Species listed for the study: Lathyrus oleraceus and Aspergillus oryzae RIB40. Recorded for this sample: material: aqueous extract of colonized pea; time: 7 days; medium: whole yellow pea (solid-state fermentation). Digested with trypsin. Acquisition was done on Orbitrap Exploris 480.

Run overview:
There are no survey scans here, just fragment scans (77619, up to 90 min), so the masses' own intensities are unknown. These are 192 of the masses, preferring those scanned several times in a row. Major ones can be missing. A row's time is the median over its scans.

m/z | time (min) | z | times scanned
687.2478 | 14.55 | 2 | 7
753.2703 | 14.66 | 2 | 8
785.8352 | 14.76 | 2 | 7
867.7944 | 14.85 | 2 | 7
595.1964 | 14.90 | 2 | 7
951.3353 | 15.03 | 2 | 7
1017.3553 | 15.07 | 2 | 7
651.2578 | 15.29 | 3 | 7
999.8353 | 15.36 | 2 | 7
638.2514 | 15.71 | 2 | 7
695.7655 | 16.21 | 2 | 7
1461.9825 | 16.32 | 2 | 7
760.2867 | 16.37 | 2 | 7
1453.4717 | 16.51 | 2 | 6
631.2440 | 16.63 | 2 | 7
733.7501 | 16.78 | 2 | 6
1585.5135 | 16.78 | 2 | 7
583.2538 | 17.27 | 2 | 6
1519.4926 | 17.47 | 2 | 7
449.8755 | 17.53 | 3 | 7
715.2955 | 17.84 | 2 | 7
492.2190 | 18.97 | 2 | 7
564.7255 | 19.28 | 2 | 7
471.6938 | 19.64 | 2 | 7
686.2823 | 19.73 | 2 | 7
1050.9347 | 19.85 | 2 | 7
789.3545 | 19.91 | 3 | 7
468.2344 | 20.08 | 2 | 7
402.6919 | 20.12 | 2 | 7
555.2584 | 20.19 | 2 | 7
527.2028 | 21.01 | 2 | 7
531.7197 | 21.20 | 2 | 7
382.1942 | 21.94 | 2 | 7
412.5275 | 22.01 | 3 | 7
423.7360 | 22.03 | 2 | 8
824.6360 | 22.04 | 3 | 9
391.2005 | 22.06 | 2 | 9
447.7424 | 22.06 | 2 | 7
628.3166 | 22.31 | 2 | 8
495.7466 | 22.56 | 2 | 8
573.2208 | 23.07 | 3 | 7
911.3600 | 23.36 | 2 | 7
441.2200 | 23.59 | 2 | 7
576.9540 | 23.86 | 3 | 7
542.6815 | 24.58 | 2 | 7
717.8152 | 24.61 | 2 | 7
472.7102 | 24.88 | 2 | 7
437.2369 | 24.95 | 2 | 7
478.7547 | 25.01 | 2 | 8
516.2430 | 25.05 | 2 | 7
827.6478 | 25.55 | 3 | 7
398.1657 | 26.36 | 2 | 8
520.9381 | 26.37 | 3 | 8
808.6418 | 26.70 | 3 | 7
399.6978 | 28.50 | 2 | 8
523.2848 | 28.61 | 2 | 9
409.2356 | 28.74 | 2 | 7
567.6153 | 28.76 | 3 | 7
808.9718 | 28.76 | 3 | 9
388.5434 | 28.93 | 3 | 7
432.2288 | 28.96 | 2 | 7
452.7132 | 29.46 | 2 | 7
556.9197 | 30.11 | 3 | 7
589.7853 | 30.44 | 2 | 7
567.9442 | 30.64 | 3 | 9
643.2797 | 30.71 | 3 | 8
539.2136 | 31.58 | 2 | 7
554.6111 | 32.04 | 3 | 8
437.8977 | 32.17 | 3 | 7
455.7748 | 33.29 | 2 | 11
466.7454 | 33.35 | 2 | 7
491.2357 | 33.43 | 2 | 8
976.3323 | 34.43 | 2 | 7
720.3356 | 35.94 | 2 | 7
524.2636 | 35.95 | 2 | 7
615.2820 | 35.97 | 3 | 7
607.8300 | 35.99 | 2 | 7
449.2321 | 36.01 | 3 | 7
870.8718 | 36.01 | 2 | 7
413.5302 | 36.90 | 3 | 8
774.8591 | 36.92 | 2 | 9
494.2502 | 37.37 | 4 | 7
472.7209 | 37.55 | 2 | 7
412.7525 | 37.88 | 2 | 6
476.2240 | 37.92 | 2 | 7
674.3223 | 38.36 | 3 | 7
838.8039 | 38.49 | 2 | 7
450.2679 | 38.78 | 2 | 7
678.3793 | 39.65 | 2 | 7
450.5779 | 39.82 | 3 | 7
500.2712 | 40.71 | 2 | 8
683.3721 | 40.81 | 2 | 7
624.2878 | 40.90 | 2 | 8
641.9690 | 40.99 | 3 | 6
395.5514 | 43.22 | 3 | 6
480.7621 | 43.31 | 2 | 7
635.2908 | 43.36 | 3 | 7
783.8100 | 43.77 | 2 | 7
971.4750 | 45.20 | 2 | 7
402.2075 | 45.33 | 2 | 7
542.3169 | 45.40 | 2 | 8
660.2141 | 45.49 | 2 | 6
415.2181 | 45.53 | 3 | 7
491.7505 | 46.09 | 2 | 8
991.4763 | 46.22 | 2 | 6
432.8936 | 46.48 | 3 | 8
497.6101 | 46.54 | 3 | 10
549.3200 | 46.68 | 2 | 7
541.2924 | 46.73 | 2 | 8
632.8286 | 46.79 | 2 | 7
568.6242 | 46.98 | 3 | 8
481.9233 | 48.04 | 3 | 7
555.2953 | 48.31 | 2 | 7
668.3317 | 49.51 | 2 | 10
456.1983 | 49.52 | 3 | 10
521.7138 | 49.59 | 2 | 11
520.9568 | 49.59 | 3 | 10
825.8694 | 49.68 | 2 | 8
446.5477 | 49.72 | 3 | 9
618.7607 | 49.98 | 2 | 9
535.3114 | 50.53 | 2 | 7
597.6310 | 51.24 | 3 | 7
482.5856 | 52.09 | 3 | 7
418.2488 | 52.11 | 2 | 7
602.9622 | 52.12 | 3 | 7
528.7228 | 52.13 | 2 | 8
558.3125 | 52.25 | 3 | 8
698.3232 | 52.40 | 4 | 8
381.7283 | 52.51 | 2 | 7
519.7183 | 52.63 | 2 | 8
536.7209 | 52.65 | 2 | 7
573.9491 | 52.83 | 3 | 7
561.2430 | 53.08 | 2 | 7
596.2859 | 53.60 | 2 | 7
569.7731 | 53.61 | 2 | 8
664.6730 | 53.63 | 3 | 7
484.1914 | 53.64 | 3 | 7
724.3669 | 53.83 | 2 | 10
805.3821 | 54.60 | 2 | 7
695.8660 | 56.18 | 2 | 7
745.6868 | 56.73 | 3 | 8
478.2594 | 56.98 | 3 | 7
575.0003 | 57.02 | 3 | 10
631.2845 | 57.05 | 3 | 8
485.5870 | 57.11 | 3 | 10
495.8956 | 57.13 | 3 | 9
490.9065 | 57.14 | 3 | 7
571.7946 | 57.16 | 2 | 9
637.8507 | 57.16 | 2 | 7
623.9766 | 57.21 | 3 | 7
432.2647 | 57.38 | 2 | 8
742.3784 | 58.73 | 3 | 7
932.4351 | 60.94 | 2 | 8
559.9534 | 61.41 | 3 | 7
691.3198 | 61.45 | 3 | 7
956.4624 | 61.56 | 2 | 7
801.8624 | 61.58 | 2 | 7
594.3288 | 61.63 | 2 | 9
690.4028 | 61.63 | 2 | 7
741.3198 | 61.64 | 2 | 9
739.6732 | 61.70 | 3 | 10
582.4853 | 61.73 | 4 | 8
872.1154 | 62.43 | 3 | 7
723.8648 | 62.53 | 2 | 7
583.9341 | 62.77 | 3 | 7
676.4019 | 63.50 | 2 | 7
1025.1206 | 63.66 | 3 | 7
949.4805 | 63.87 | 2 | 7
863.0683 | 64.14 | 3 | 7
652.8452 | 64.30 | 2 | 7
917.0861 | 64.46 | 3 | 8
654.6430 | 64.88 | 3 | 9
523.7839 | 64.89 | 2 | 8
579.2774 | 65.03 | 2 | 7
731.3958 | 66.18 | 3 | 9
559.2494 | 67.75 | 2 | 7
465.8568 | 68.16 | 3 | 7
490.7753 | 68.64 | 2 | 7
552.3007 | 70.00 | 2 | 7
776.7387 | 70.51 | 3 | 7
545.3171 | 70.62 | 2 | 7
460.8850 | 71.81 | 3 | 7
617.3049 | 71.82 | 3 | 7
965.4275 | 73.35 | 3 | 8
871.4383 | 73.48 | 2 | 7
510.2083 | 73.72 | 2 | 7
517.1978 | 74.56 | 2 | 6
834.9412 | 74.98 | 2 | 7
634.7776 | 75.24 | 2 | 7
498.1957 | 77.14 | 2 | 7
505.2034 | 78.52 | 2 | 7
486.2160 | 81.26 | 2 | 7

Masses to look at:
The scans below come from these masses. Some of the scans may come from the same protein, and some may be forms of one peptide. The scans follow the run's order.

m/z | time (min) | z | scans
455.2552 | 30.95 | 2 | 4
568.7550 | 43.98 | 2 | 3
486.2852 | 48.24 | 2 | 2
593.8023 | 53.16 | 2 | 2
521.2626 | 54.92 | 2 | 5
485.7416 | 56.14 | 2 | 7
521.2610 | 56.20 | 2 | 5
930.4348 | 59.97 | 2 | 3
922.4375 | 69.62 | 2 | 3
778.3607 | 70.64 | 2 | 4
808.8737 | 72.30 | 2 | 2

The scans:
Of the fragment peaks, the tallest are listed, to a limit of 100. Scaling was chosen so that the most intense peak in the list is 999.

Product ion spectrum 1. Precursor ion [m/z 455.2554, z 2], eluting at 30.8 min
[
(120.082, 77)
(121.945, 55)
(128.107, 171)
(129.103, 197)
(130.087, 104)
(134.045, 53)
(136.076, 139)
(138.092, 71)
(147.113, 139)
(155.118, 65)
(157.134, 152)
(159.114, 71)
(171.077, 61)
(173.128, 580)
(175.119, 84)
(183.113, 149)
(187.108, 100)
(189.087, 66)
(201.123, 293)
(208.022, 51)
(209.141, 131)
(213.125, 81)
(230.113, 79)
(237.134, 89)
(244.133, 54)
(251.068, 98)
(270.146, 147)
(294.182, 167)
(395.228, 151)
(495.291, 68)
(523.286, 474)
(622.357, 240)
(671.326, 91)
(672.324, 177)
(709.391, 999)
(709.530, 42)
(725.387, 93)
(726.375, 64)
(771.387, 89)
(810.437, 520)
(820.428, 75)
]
Fragment annotation:
709.391 y7
173.128 a2
810.437 y8
523.286 y5
201.123 b2
622.357 y6
129.103 y1-H2O
294.182 y2
395.228 y3
183.113 b2-H2O
270.146 b3-H2O
147.113 y1
130.087 y1-NH3
187.108 SV internal
230.113 GAT internal
120.082 immonium F
159.114 SV-CO internal
189.087 TS internal
171.077 TS-H2O internal
Possible peptides:
1. VTSVGATFK: very high
From: tripeptidyl-peptidase II (AO090011000235, Q2U0Z5)

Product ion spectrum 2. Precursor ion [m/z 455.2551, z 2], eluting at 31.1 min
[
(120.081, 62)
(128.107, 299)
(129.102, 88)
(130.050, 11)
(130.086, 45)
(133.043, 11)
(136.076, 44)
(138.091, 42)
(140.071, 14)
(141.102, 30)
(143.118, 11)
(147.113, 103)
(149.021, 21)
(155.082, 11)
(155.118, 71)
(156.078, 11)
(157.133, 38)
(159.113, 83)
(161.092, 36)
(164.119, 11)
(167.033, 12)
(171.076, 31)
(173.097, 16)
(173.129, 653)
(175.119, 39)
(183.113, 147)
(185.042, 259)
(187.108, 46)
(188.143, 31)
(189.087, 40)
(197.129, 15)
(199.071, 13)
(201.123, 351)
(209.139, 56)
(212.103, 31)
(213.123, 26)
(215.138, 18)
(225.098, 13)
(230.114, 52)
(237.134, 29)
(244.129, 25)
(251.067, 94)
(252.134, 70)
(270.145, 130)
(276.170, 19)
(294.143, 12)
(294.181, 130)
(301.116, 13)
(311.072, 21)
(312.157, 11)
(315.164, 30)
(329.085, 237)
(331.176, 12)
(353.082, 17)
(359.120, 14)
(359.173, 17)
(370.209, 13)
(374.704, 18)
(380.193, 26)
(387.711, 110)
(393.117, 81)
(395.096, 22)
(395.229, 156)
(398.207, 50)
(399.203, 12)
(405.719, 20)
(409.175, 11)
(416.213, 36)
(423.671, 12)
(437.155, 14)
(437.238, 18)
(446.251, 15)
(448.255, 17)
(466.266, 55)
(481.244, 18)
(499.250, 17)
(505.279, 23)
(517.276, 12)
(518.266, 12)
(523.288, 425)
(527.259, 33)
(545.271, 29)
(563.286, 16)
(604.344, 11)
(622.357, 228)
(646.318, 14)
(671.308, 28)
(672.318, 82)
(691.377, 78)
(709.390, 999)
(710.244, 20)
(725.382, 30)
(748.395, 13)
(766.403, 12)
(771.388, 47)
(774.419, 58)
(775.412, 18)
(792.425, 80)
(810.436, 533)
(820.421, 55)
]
Same precursor as scan 1 and at about the same time. The peaks in common include scan 1's b2, y1, y2, y3, y5, y6, y7 and y8.
Fragment annotation:
709.390 y7
173.129 a2
810.436 y8
523.288 y5
201.123 b2
622.357 y6
395.229 y3
183.113 b2-H2O
294.181 y2
270.145 b3-H2O
147.113 y1
129.102 y1-H2O
159.113 SV-CO internal
792.425 y8-H2O
691.377 y7-H2O
120.081 immonium F
466.266 y4
230.114 GAT internal
187.108 SV internal
130.086 y1-NH3
189.087 TS internal
161.092 TS-CO internal
171.076 TS-H2O internal
212.103 GAT-H2O internal
244.129 SVG internal
505.279 y5-H2O
405.719 y8^2+
276.170 y2-H2O
448.255 y4-H2O
446.251 precursor-H2O^2+
604.344 y6-H2O
Possible peptides:
1. VTSVGATFK: very high
From: tripeptidyl-peptidase II (AO090011000235, Q2U0Z5)

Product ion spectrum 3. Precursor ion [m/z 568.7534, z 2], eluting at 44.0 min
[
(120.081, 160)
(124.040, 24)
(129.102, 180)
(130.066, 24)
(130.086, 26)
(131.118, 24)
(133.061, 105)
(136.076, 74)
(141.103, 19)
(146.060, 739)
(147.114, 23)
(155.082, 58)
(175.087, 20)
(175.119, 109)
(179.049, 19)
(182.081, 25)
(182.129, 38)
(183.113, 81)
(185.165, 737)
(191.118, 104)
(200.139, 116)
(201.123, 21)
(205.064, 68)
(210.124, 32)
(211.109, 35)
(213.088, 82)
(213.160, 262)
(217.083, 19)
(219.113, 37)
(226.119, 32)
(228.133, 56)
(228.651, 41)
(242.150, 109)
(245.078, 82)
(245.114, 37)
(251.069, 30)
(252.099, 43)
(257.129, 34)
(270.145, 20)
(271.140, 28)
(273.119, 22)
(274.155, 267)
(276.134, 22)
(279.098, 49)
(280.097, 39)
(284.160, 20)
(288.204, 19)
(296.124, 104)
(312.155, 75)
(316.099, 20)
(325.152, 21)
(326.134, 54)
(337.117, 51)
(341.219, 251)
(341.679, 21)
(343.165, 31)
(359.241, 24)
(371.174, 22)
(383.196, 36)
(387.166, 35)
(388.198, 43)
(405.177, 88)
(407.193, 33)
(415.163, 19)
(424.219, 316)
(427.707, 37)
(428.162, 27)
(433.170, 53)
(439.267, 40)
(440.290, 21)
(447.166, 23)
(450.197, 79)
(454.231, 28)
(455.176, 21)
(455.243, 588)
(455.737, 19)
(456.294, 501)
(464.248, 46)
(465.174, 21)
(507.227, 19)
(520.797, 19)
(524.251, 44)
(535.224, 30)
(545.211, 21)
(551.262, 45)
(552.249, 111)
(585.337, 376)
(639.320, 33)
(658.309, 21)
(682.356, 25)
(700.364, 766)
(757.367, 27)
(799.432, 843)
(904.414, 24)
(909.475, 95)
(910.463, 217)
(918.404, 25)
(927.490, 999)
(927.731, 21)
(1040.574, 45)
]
Fragment annotation: no ion series assigned
Possible peptides: unknown

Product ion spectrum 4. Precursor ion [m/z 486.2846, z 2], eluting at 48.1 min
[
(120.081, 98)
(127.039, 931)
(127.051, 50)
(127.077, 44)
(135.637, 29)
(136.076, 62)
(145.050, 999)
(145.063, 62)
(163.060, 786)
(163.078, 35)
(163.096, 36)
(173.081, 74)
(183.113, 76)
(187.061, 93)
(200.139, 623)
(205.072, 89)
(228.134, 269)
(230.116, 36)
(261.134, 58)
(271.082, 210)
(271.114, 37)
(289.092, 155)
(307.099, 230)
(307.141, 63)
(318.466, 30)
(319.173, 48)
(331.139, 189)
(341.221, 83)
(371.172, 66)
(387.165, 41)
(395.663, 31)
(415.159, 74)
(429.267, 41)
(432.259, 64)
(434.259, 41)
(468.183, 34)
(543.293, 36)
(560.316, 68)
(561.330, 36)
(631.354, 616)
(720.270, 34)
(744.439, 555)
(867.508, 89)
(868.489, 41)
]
Fragment annotation:
200.139 a2
631.354 y6
744.439 y7
228.134 b2
341.221 b3
560.316 y5
432.259 y4
319.173 y3
429.267 y8^2+
543.293 y5-NH3
Possible peptides:
1. NLIAQLGSR: very high
From: tripeptidyl-peptidase II (AO090011000235, Q2U0Z5)

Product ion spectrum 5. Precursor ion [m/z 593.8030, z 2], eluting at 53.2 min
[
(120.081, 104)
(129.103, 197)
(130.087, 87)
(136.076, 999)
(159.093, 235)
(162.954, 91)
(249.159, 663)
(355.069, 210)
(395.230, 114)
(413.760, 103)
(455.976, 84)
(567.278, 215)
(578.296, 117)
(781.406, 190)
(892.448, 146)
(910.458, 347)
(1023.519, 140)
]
Fragment annotation:
136.076 immonium Y
249.159 a2
910.458 y8
567.278 y5
129.103 y1-H2O
781.406 y7
892.448 y8-H2O
1023.519 y9
395.230 y3
120.081 immonium F
130.087 y1-NH3
Possible peptides:
1. YLETIGDTFK: very high
From: tripeptidyl-peptidase II (AO090011000235, Q2U0Z5)

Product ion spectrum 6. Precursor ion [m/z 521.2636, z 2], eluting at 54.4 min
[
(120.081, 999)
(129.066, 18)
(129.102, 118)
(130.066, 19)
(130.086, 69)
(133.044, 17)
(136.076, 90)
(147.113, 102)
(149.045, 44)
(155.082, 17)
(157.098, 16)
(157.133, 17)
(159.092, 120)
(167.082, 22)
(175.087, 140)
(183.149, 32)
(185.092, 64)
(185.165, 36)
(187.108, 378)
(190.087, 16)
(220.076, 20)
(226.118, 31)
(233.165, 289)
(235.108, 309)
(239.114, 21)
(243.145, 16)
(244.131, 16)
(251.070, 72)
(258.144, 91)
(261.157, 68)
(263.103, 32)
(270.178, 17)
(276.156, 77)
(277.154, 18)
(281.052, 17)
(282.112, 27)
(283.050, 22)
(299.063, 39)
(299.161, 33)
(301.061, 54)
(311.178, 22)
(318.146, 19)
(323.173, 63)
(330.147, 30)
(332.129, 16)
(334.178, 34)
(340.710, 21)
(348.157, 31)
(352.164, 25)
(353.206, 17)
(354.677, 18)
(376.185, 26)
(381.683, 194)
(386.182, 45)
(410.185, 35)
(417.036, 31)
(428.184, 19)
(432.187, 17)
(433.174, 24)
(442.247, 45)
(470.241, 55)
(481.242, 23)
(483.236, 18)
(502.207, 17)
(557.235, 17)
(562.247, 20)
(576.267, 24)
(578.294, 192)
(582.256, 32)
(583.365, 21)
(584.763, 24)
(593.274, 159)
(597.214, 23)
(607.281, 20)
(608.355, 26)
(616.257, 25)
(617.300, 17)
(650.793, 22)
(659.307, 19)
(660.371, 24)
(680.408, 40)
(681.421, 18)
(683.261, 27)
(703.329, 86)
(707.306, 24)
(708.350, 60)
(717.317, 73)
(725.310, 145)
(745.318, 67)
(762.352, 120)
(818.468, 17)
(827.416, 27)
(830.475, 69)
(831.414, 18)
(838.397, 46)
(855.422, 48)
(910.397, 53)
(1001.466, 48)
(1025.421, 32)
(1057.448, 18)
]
Fragment annotation:
120.081 immonium F
187.108 y2
323.173 PPQ internal
708.350 b6
470.241 FPPQ internal
855.422 b7
838.397 b7-NH3
386.182 b3
334.178 y3
827.416 a7
239.114 b2
354.677 b6^2+
483.236 b4
Possible peptides:
1. THFPPQFPA: very low
From: tripeptidyl-peptidase II (AO090011000235, Q2U0Z5), if the peptide is right

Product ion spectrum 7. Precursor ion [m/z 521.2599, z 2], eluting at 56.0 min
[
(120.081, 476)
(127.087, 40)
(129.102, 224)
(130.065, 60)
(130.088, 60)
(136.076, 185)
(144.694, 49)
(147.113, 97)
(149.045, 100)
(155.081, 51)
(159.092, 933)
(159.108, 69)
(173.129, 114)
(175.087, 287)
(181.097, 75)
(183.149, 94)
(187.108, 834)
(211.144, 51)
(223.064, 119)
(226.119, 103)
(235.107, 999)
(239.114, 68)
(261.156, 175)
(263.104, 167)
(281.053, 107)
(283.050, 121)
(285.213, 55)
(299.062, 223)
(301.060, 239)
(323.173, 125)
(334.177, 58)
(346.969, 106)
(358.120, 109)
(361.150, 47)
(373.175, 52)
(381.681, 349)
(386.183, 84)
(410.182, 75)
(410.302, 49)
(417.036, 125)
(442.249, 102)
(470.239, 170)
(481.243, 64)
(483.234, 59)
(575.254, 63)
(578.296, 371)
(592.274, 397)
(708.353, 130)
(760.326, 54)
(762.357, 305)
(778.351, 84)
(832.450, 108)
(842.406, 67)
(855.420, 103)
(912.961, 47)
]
Fragment annotation:
187.108 y2
120.081 immonium F
708.353 b6
855.420 b7
386.183 b3
239.114 b2
483.234 b4
334.177 y3
Possible peptides:
1. THFPPQFPA: very high
From: tripeptidyl-peptidase II (AO090011000235, Q2U0Z5)

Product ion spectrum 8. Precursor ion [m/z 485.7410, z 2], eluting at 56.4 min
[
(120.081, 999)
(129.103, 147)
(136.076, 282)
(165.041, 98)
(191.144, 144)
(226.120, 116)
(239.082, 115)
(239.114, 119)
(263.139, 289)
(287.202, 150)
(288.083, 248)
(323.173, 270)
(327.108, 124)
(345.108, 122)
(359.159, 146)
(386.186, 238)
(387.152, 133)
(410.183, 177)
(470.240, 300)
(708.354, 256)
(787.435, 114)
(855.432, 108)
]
Compared with scan 7, the neutral mass is about 71.04 Da lighter. The peaks in common include that scan's b2, b3, b6 and b7. Moved by the same mass: scan 7's y3 to 263.139 (y2 here).
Fragment annotation:
120.081 immonium F
263.139 y2
323.173 PPQ internal
708.354 b6
386.186 b3
239.114 b2
226.120 PQ internal
855.432 b7
Possible peptides:
1. THFPPQFP: high
From: tripeptidyl-peptidase II (AO090011000235, Q2U0Z5)

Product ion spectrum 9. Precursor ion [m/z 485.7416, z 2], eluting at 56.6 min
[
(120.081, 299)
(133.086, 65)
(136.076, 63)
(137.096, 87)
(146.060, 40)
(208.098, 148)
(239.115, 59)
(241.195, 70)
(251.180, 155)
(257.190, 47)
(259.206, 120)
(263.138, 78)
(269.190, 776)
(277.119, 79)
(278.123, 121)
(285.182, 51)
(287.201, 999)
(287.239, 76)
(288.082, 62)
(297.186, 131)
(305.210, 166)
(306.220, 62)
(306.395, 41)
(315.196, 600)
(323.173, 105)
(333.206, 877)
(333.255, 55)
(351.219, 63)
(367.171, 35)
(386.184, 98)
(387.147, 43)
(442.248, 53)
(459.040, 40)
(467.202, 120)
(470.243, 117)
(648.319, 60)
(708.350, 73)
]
Same neutral mass and time as scan 8, whose b2, b3, b6 and y2 recur. So it is probably the same peptide, although on its own this scan gives no match.
Fragment annotation: no ion series assigned
Possible peptides: no reliable match

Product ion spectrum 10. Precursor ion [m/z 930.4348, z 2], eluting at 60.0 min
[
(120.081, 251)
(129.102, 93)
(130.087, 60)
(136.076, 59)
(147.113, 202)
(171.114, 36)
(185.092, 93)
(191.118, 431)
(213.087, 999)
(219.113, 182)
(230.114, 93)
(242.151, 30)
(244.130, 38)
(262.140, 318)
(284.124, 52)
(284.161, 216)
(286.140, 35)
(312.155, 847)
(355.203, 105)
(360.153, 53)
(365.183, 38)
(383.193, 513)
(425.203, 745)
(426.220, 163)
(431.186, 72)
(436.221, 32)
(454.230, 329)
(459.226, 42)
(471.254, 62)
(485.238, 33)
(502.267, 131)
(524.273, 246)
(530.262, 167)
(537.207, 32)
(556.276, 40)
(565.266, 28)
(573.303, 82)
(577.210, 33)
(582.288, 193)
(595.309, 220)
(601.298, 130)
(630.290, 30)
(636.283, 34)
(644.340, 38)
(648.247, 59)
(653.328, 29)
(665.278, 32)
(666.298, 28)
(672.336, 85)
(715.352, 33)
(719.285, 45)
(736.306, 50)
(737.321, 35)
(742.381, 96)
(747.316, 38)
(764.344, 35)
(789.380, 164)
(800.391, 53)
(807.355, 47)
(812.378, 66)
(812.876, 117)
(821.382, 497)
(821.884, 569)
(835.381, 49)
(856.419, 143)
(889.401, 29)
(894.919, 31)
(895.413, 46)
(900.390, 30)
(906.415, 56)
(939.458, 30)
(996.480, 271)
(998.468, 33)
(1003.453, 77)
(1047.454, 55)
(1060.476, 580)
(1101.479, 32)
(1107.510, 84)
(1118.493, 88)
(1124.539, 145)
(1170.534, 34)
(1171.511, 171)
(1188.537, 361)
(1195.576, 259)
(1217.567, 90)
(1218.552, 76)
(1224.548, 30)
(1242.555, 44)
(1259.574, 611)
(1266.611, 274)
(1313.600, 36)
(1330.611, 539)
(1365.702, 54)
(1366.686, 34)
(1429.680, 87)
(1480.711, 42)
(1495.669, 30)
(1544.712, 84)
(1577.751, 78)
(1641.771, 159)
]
Fragment annotation:
213.087 PD internal
312.155 PDV internal
425.203 y3
1259.574 y11
1060.476 y9
821.884 y15^2+ isotope
1330.611 y12
383.193 PDVA internal
821.382 y15^2+
191.118 a2
1188.537 y10
454.230 PDVAA internal
262.140 y2
1266.611 y12-CH4SO
996.480 y9-CH4SO
1195.576 y11-CH4SO
120.081 immonium F
524.273 y4
595.309 y5
147.113 y1
582.288 PDVAAQ internal
219.113 b2
1171.511 y10-NH3
530.262 b5
789.380 y15-CH4SO^2+
1641.771 y15
1124.539 y10-CH4SO
856.419 y7
502.267 a5
601.298 b6
812.876 y15-NH3^2+
742.381 y6
129.102 y1-H2O
185.092 PD-CO internal
1118.493 b11
1429.680 y13
672.336 b7
1544.712 y14
573.303 a6
1577.751 y15-CH4SO
1003.453 y8
812.378 y15-H2O^2+
130.087 y1-NH3
136.076 immonium Y
360.153 FPD internal
800.391 b8
895.413 y16^2+ isotope
1242.555 y11-NH3
1480.711 y14-CH4SO
459.226 FPDV internal
644.340 a7
244.130 y2-H2O
171.114 VA internal
764.344 y14-NH3^2+
286.140 DVA internal
1170.534 y10-H2O
1101.479 b11-NH3
894.919 y16^2+
242.151 VAA internal
630.290 y11^2+
939.458 y8-CH4SO
Possible peptides:
1. AFPDVAAQGM(ox)NFAVYDK: very high
From: tripeptidyl-peptidase II (AO090011000235, Q2U0Z5)

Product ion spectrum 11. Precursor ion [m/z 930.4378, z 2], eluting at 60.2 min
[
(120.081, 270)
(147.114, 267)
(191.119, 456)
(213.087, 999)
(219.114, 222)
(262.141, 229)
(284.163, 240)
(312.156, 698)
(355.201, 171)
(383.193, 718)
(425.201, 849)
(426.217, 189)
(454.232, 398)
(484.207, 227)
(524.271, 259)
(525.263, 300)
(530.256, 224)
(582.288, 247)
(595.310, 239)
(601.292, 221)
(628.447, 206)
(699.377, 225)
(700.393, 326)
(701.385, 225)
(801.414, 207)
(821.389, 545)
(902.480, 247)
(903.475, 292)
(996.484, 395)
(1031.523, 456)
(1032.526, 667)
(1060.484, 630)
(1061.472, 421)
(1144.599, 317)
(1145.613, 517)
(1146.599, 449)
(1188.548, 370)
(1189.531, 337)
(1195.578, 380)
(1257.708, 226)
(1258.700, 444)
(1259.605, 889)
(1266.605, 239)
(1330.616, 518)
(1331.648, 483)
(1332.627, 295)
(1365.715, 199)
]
The same precursor as scan 10 and at about the same time. Shared peaks include that scan's y2, y3, y4, y5, y9, y10, y12 and y15^2+.
Fragment annotation:
425.201 y3
383.193 PDVA internal
312.156 PDV internal
1060.484 y9
821.389 y15^2+
1330.616 y12
191.119 a2
454.232 PDVAA internal
996.484 y9-CH4SO
1195.578 y11-CH4SO
1188.548 y10
120.081 immonium F
147.114 y1
524.271 y4
582.288 PDVAAQ internal
595.310 y5
262.141 y2
530.256 b5
219.114 b2
601.292 b6
Possible peptides:
1. AFPDVAAQGM(ox)NFAVYDK: very high
From: tripeptidyl-peptidase II (AO090011000235, Q2U0Z5)

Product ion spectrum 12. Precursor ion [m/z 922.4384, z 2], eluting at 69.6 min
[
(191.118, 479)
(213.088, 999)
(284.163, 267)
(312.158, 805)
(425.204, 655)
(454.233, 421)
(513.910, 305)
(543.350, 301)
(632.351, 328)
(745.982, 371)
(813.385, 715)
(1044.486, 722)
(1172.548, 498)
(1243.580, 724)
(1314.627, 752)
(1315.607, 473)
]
Against scan 10, this peptide measures about 15.99 Da lighter. Shared peaks include scan 10's y3. Shifted by that mass, divided by the ion's charge: scan 10's y9 to 1044.486, y10 to 1172.548, y11 to 1243.580, y12 to 1314.627, y15^2+ to 813.385.
Fragment annotation:
213.088 PD internal
312.158 PDV internal
1314.627 y12
1243.580 y11
1044.486 y9
813.385 y15^2+
425.204 y3
1172.548 y10
191.118 a2
454.233 PDVAA internal
Possible peptides:
1. AFPDVAAQGMNFAVYDK: high
From: tripeptidyl-peptidase II (AO090011000235, Q2U0Z5)

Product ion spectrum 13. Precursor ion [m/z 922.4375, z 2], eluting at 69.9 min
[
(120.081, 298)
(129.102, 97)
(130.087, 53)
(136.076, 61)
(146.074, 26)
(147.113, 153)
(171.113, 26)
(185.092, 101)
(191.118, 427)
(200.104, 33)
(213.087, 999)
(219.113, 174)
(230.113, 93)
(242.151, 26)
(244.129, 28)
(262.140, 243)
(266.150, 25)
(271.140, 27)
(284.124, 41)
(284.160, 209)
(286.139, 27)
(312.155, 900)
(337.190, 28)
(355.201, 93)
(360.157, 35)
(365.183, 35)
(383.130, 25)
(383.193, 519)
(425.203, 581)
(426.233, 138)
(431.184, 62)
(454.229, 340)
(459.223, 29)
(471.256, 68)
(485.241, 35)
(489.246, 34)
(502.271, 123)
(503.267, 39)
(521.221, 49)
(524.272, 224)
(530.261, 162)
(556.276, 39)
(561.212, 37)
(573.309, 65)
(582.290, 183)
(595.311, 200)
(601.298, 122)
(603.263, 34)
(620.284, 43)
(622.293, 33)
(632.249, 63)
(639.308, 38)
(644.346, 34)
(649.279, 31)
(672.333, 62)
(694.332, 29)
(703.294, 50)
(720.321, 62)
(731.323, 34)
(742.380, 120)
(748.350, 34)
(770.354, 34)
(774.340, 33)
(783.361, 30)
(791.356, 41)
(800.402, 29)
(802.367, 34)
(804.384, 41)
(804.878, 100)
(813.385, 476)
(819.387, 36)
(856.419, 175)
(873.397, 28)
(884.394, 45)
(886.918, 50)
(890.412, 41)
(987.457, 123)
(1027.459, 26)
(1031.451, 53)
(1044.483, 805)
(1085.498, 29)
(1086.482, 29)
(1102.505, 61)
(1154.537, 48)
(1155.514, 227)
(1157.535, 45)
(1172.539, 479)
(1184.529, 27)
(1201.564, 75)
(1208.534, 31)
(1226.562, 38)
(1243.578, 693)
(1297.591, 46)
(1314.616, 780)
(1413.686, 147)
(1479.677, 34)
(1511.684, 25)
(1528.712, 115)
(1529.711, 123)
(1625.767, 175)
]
The same precursor as scan 12 and at about the same time. The peaks in common include scan 12's y3, y9, y10, y11, y12 and y15^2+.
Fragment annotation:
213.087 PD internal
312.155 PDV internal
1044.483 y9
1314.616 y12
1243.578 y11
425.203 y3
383.193 PDVA internal
1172.539 y10
813.385 y15^2+
191.118 a2
454.229 PDVAA internal
120.081 immonium F
262.140 y2
1155.514 y10-NH3
524.272 y4
595.311 y5
582.290 PDVAAQ internal
1625.767 y15
856.419 y7
219.113 b2
530.261 b5
147.113 y1
1413.686 y13
987.457 y8
1529.711 y14 isotope
601.298 b6
742.380 y6
1528.712 y14
185.092 PD-CO internal
804.878 y15-NH3^2+
129.102 y1-H2O
672.333 b7
136.076 immonium Y
1102.505 b11
130.087 y1-NH3
886.918 y16^2+
1154.537 y10-H2O
1297.591 y12-NH3
804.384 y15-H2O^2+
1226.562 y11-NH3
360.157 FPD internal
200.104 AQ internal
622.293 y11^2+
783.361 b8-NH3
459.223 FPDV internal
800.402 b8
244.129 y2-H2O
271.140 AAQ internal
286.139 DVA internal
242.151 VAA internal
1027.459 y9-NH3
171.113 VA internal
1511.684 y14-NH3
Possible peptides:
1. AFPDVAAQGMNFAVYDK: very high
From: tripeptidyl-peptidase II (AO090011000235, Q2U0Z5)

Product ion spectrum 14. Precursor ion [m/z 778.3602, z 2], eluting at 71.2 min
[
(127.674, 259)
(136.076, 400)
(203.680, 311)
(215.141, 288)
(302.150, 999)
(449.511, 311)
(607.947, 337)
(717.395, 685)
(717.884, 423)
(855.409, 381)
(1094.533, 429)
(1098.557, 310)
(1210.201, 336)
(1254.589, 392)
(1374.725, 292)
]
Fragment annotation:
302.150 y2
1094.533 b10
1254.589 b11
855.409 b7
Possible peptides:
1. THFPPQFPAAC(cam)PW: high
From: tripeptidyl-peptidase II (AO090011000235, Q2U0Z5)

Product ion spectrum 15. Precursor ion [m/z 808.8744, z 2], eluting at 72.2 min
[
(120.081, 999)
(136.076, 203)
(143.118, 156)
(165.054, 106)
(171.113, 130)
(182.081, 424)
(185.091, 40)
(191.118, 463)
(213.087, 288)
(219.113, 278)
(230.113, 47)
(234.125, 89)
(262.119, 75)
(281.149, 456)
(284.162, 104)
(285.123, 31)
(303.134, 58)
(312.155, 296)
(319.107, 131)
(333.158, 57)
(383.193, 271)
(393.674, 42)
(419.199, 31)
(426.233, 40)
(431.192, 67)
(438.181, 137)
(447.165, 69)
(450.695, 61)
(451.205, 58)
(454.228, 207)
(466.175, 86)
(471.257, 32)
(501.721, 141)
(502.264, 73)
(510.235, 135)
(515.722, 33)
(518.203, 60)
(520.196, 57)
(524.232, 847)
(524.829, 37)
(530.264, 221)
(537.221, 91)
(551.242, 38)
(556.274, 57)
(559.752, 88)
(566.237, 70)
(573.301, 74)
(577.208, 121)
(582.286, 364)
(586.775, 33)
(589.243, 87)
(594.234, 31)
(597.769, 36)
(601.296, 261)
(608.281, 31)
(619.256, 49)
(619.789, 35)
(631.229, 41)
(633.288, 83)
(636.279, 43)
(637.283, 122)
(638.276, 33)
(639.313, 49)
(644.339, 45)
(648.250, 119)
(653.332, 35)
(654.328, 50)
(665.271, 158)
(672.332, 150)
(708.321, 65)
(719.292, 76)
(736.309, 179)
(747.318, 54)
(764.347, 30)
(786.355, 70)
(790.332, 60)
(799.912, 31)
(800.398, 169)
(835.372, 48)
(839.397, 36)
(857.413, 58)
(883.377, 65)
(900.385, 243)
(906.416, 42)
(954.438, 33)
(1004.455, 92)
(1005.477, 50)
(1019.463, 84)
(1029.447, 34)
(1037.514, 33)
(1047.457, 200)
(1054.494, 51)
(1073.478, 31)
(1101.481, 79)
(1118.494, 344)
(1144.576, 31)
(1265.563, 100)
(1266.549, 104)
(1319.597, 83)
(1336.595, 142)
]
Against scan 10, this peptide measures about 243.12 Da lighter. Recurring here: scan 10's b2, b5, b6, b7, b8 and b11. Shifted by that mass: scan 10's y3 to 182.081 (y1 here), y4 to 281.149 (y2 here).
Fragment annotation:
120.081 immonium F
191.118 a2
281.149 y2
182.081 y1
582.286 PDVAAQ internal
1118.494 b11
312.155 PDV internal
219.113 b2
383.193 PDVA internal
601.296 b6
530.264 b5
454.228 PDVAA internal
136.076 immonium Y
800.398 b8
672.332 b7
1336.595 b13
319.107 GM(ox)N internal
1265.563 b12
1004.455 b10
466.175 GM(ox)NF internal
1319.597 b13-NH3
1101.481 b11-NH3
573.301 a6
502.264 a5
447.165 QGM(ox)N internal
431.192 b4
857.413 b9
333.158 NFA internal
1054.494 b11-CH4SO
654.328 b7-H2O
644.339 a7
839.397 b9-H2O
Possible peptides:
1. AFPDVAAQGM(ox)NFAVY: very high
From: tripeptidyl-peptidase II (AO090011000235, Q2U0Z5)

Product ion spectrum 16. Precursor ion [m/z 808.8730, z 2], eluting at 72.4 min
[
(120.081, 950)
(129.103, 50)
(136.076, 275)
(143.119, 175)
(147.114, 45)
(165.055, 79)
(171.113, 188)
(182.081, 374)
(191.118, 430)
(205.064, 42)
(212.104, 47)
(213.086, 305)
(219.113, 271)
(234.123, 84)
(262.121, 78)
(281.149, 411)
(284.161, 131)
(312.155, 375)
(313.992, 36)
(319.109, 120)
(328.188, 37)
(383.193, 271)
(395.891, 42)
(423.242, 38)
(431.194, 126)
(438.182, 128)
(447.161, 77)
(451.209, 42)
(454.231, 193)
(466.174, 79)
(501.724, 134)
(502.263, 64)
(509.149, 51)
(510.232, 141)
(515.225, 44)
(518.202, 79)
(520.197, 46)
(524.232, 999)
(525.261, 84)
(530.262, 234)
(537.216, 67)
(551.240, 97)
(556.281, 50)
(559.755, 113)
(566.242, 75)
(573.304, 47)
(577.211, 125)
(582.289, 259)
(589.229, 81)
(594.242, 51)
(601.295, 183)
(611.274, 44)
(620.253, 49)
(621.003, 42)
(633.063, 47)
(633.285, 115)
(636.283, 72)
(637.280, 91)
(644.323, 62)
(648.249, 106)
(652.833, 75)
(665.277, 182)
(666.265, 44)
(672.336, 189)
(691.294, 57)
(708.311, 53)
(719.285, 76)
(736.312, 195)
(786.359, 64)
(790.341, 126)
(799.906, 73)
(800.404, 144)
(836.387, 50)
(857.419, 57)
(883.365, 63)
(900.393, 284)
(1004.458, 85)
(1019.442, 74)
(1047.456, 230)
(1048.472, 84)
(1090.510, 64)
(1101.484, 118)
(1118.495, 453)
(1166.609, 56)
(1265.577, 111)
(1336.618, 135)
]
Same precursor as scan 15 and at about the same time. Recurring here: scan 15's b7, b8, b9, b10, b11, b12, y1 and y2.
Fragment annotation:
120.081 immonium F
1118.495 b11
191.118 a2
281.149 y2
312.155 PDV internal
182.081 y1
136.076 immonium Y
219.113 b2
383.193 PDVA internal
582.289 PDVAAQ internal
530.262 b5
454.231 PDVAA internal
672.336 b7
601.295 b6
800.404 b8
431.194 b4
319.109 GM(ox)N internal
1265.577 b12
1004.458 b10
466.174 GM(ox)NF internal
502.263 a5
857.419 b9
573.304 a6
Possible peptides:
1. AFPDVAAQGM(ox)NFAVY: very high
From: tripeptidyl-peptidase II (AO090011000235, Q2U0Z5)

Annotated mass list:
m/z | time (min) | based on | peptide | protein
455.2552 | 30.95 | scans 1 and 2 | VTSVGATFK | tripeptidyl-peptidase II (Q2U0Z5)
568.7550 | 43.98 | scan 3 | unknown | -
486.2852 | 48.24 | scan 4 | NLIAQLGSR | tripeptidyl-peptidase II (Q2U0Z5)
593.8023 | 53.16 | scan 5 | YLETIGDTFK | tripeptidyl-peptidase II (Q2U0Z5)
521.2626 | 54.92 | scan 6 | THFPPQFPA (only a guess) | tripeptidyl-peptidase II (Q2U0Z5), if the peptide is right
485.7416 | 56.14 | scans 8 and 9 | THFPPQFP | tripeptidyl-peptidase II (Q2U0Z5)
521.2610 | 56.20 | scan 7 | THFPPQFPA | tripeptidyl-peptidase II (Q2U0Z5)
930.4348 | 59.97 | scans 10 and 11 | AFPDVAAQGM(ox)NFAVYDK | tripeptidyl-peptidase II (Q2U0Z5)
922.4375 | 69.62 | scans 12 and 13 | AFPDVAAQGMNFAVYDK | tripeptidyl-peptidase II (Q2U0Z5)
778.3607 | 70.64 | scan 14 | THFPPQFPAAC(cam)PW | tripeptidyl-peptidase II (Q2U0Z5)
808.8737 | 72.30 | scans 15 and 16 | AFPDVAAQGM(ox)NFAVY | tripeptidyl-peptidase II (Q2U0Z5)

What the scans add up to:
- Scans 1, 2, 4, 5, 7, 8, 10, 11, 12, 13, 14, 15 and 16: 8 peptides of tripeptidyl-peptidase II (AO090011000235, Q2U0Z5). These scans cover residues 371-379, 405-426, 457-466 and 475-491 of its 600 residues. Scan 6 may belong here too.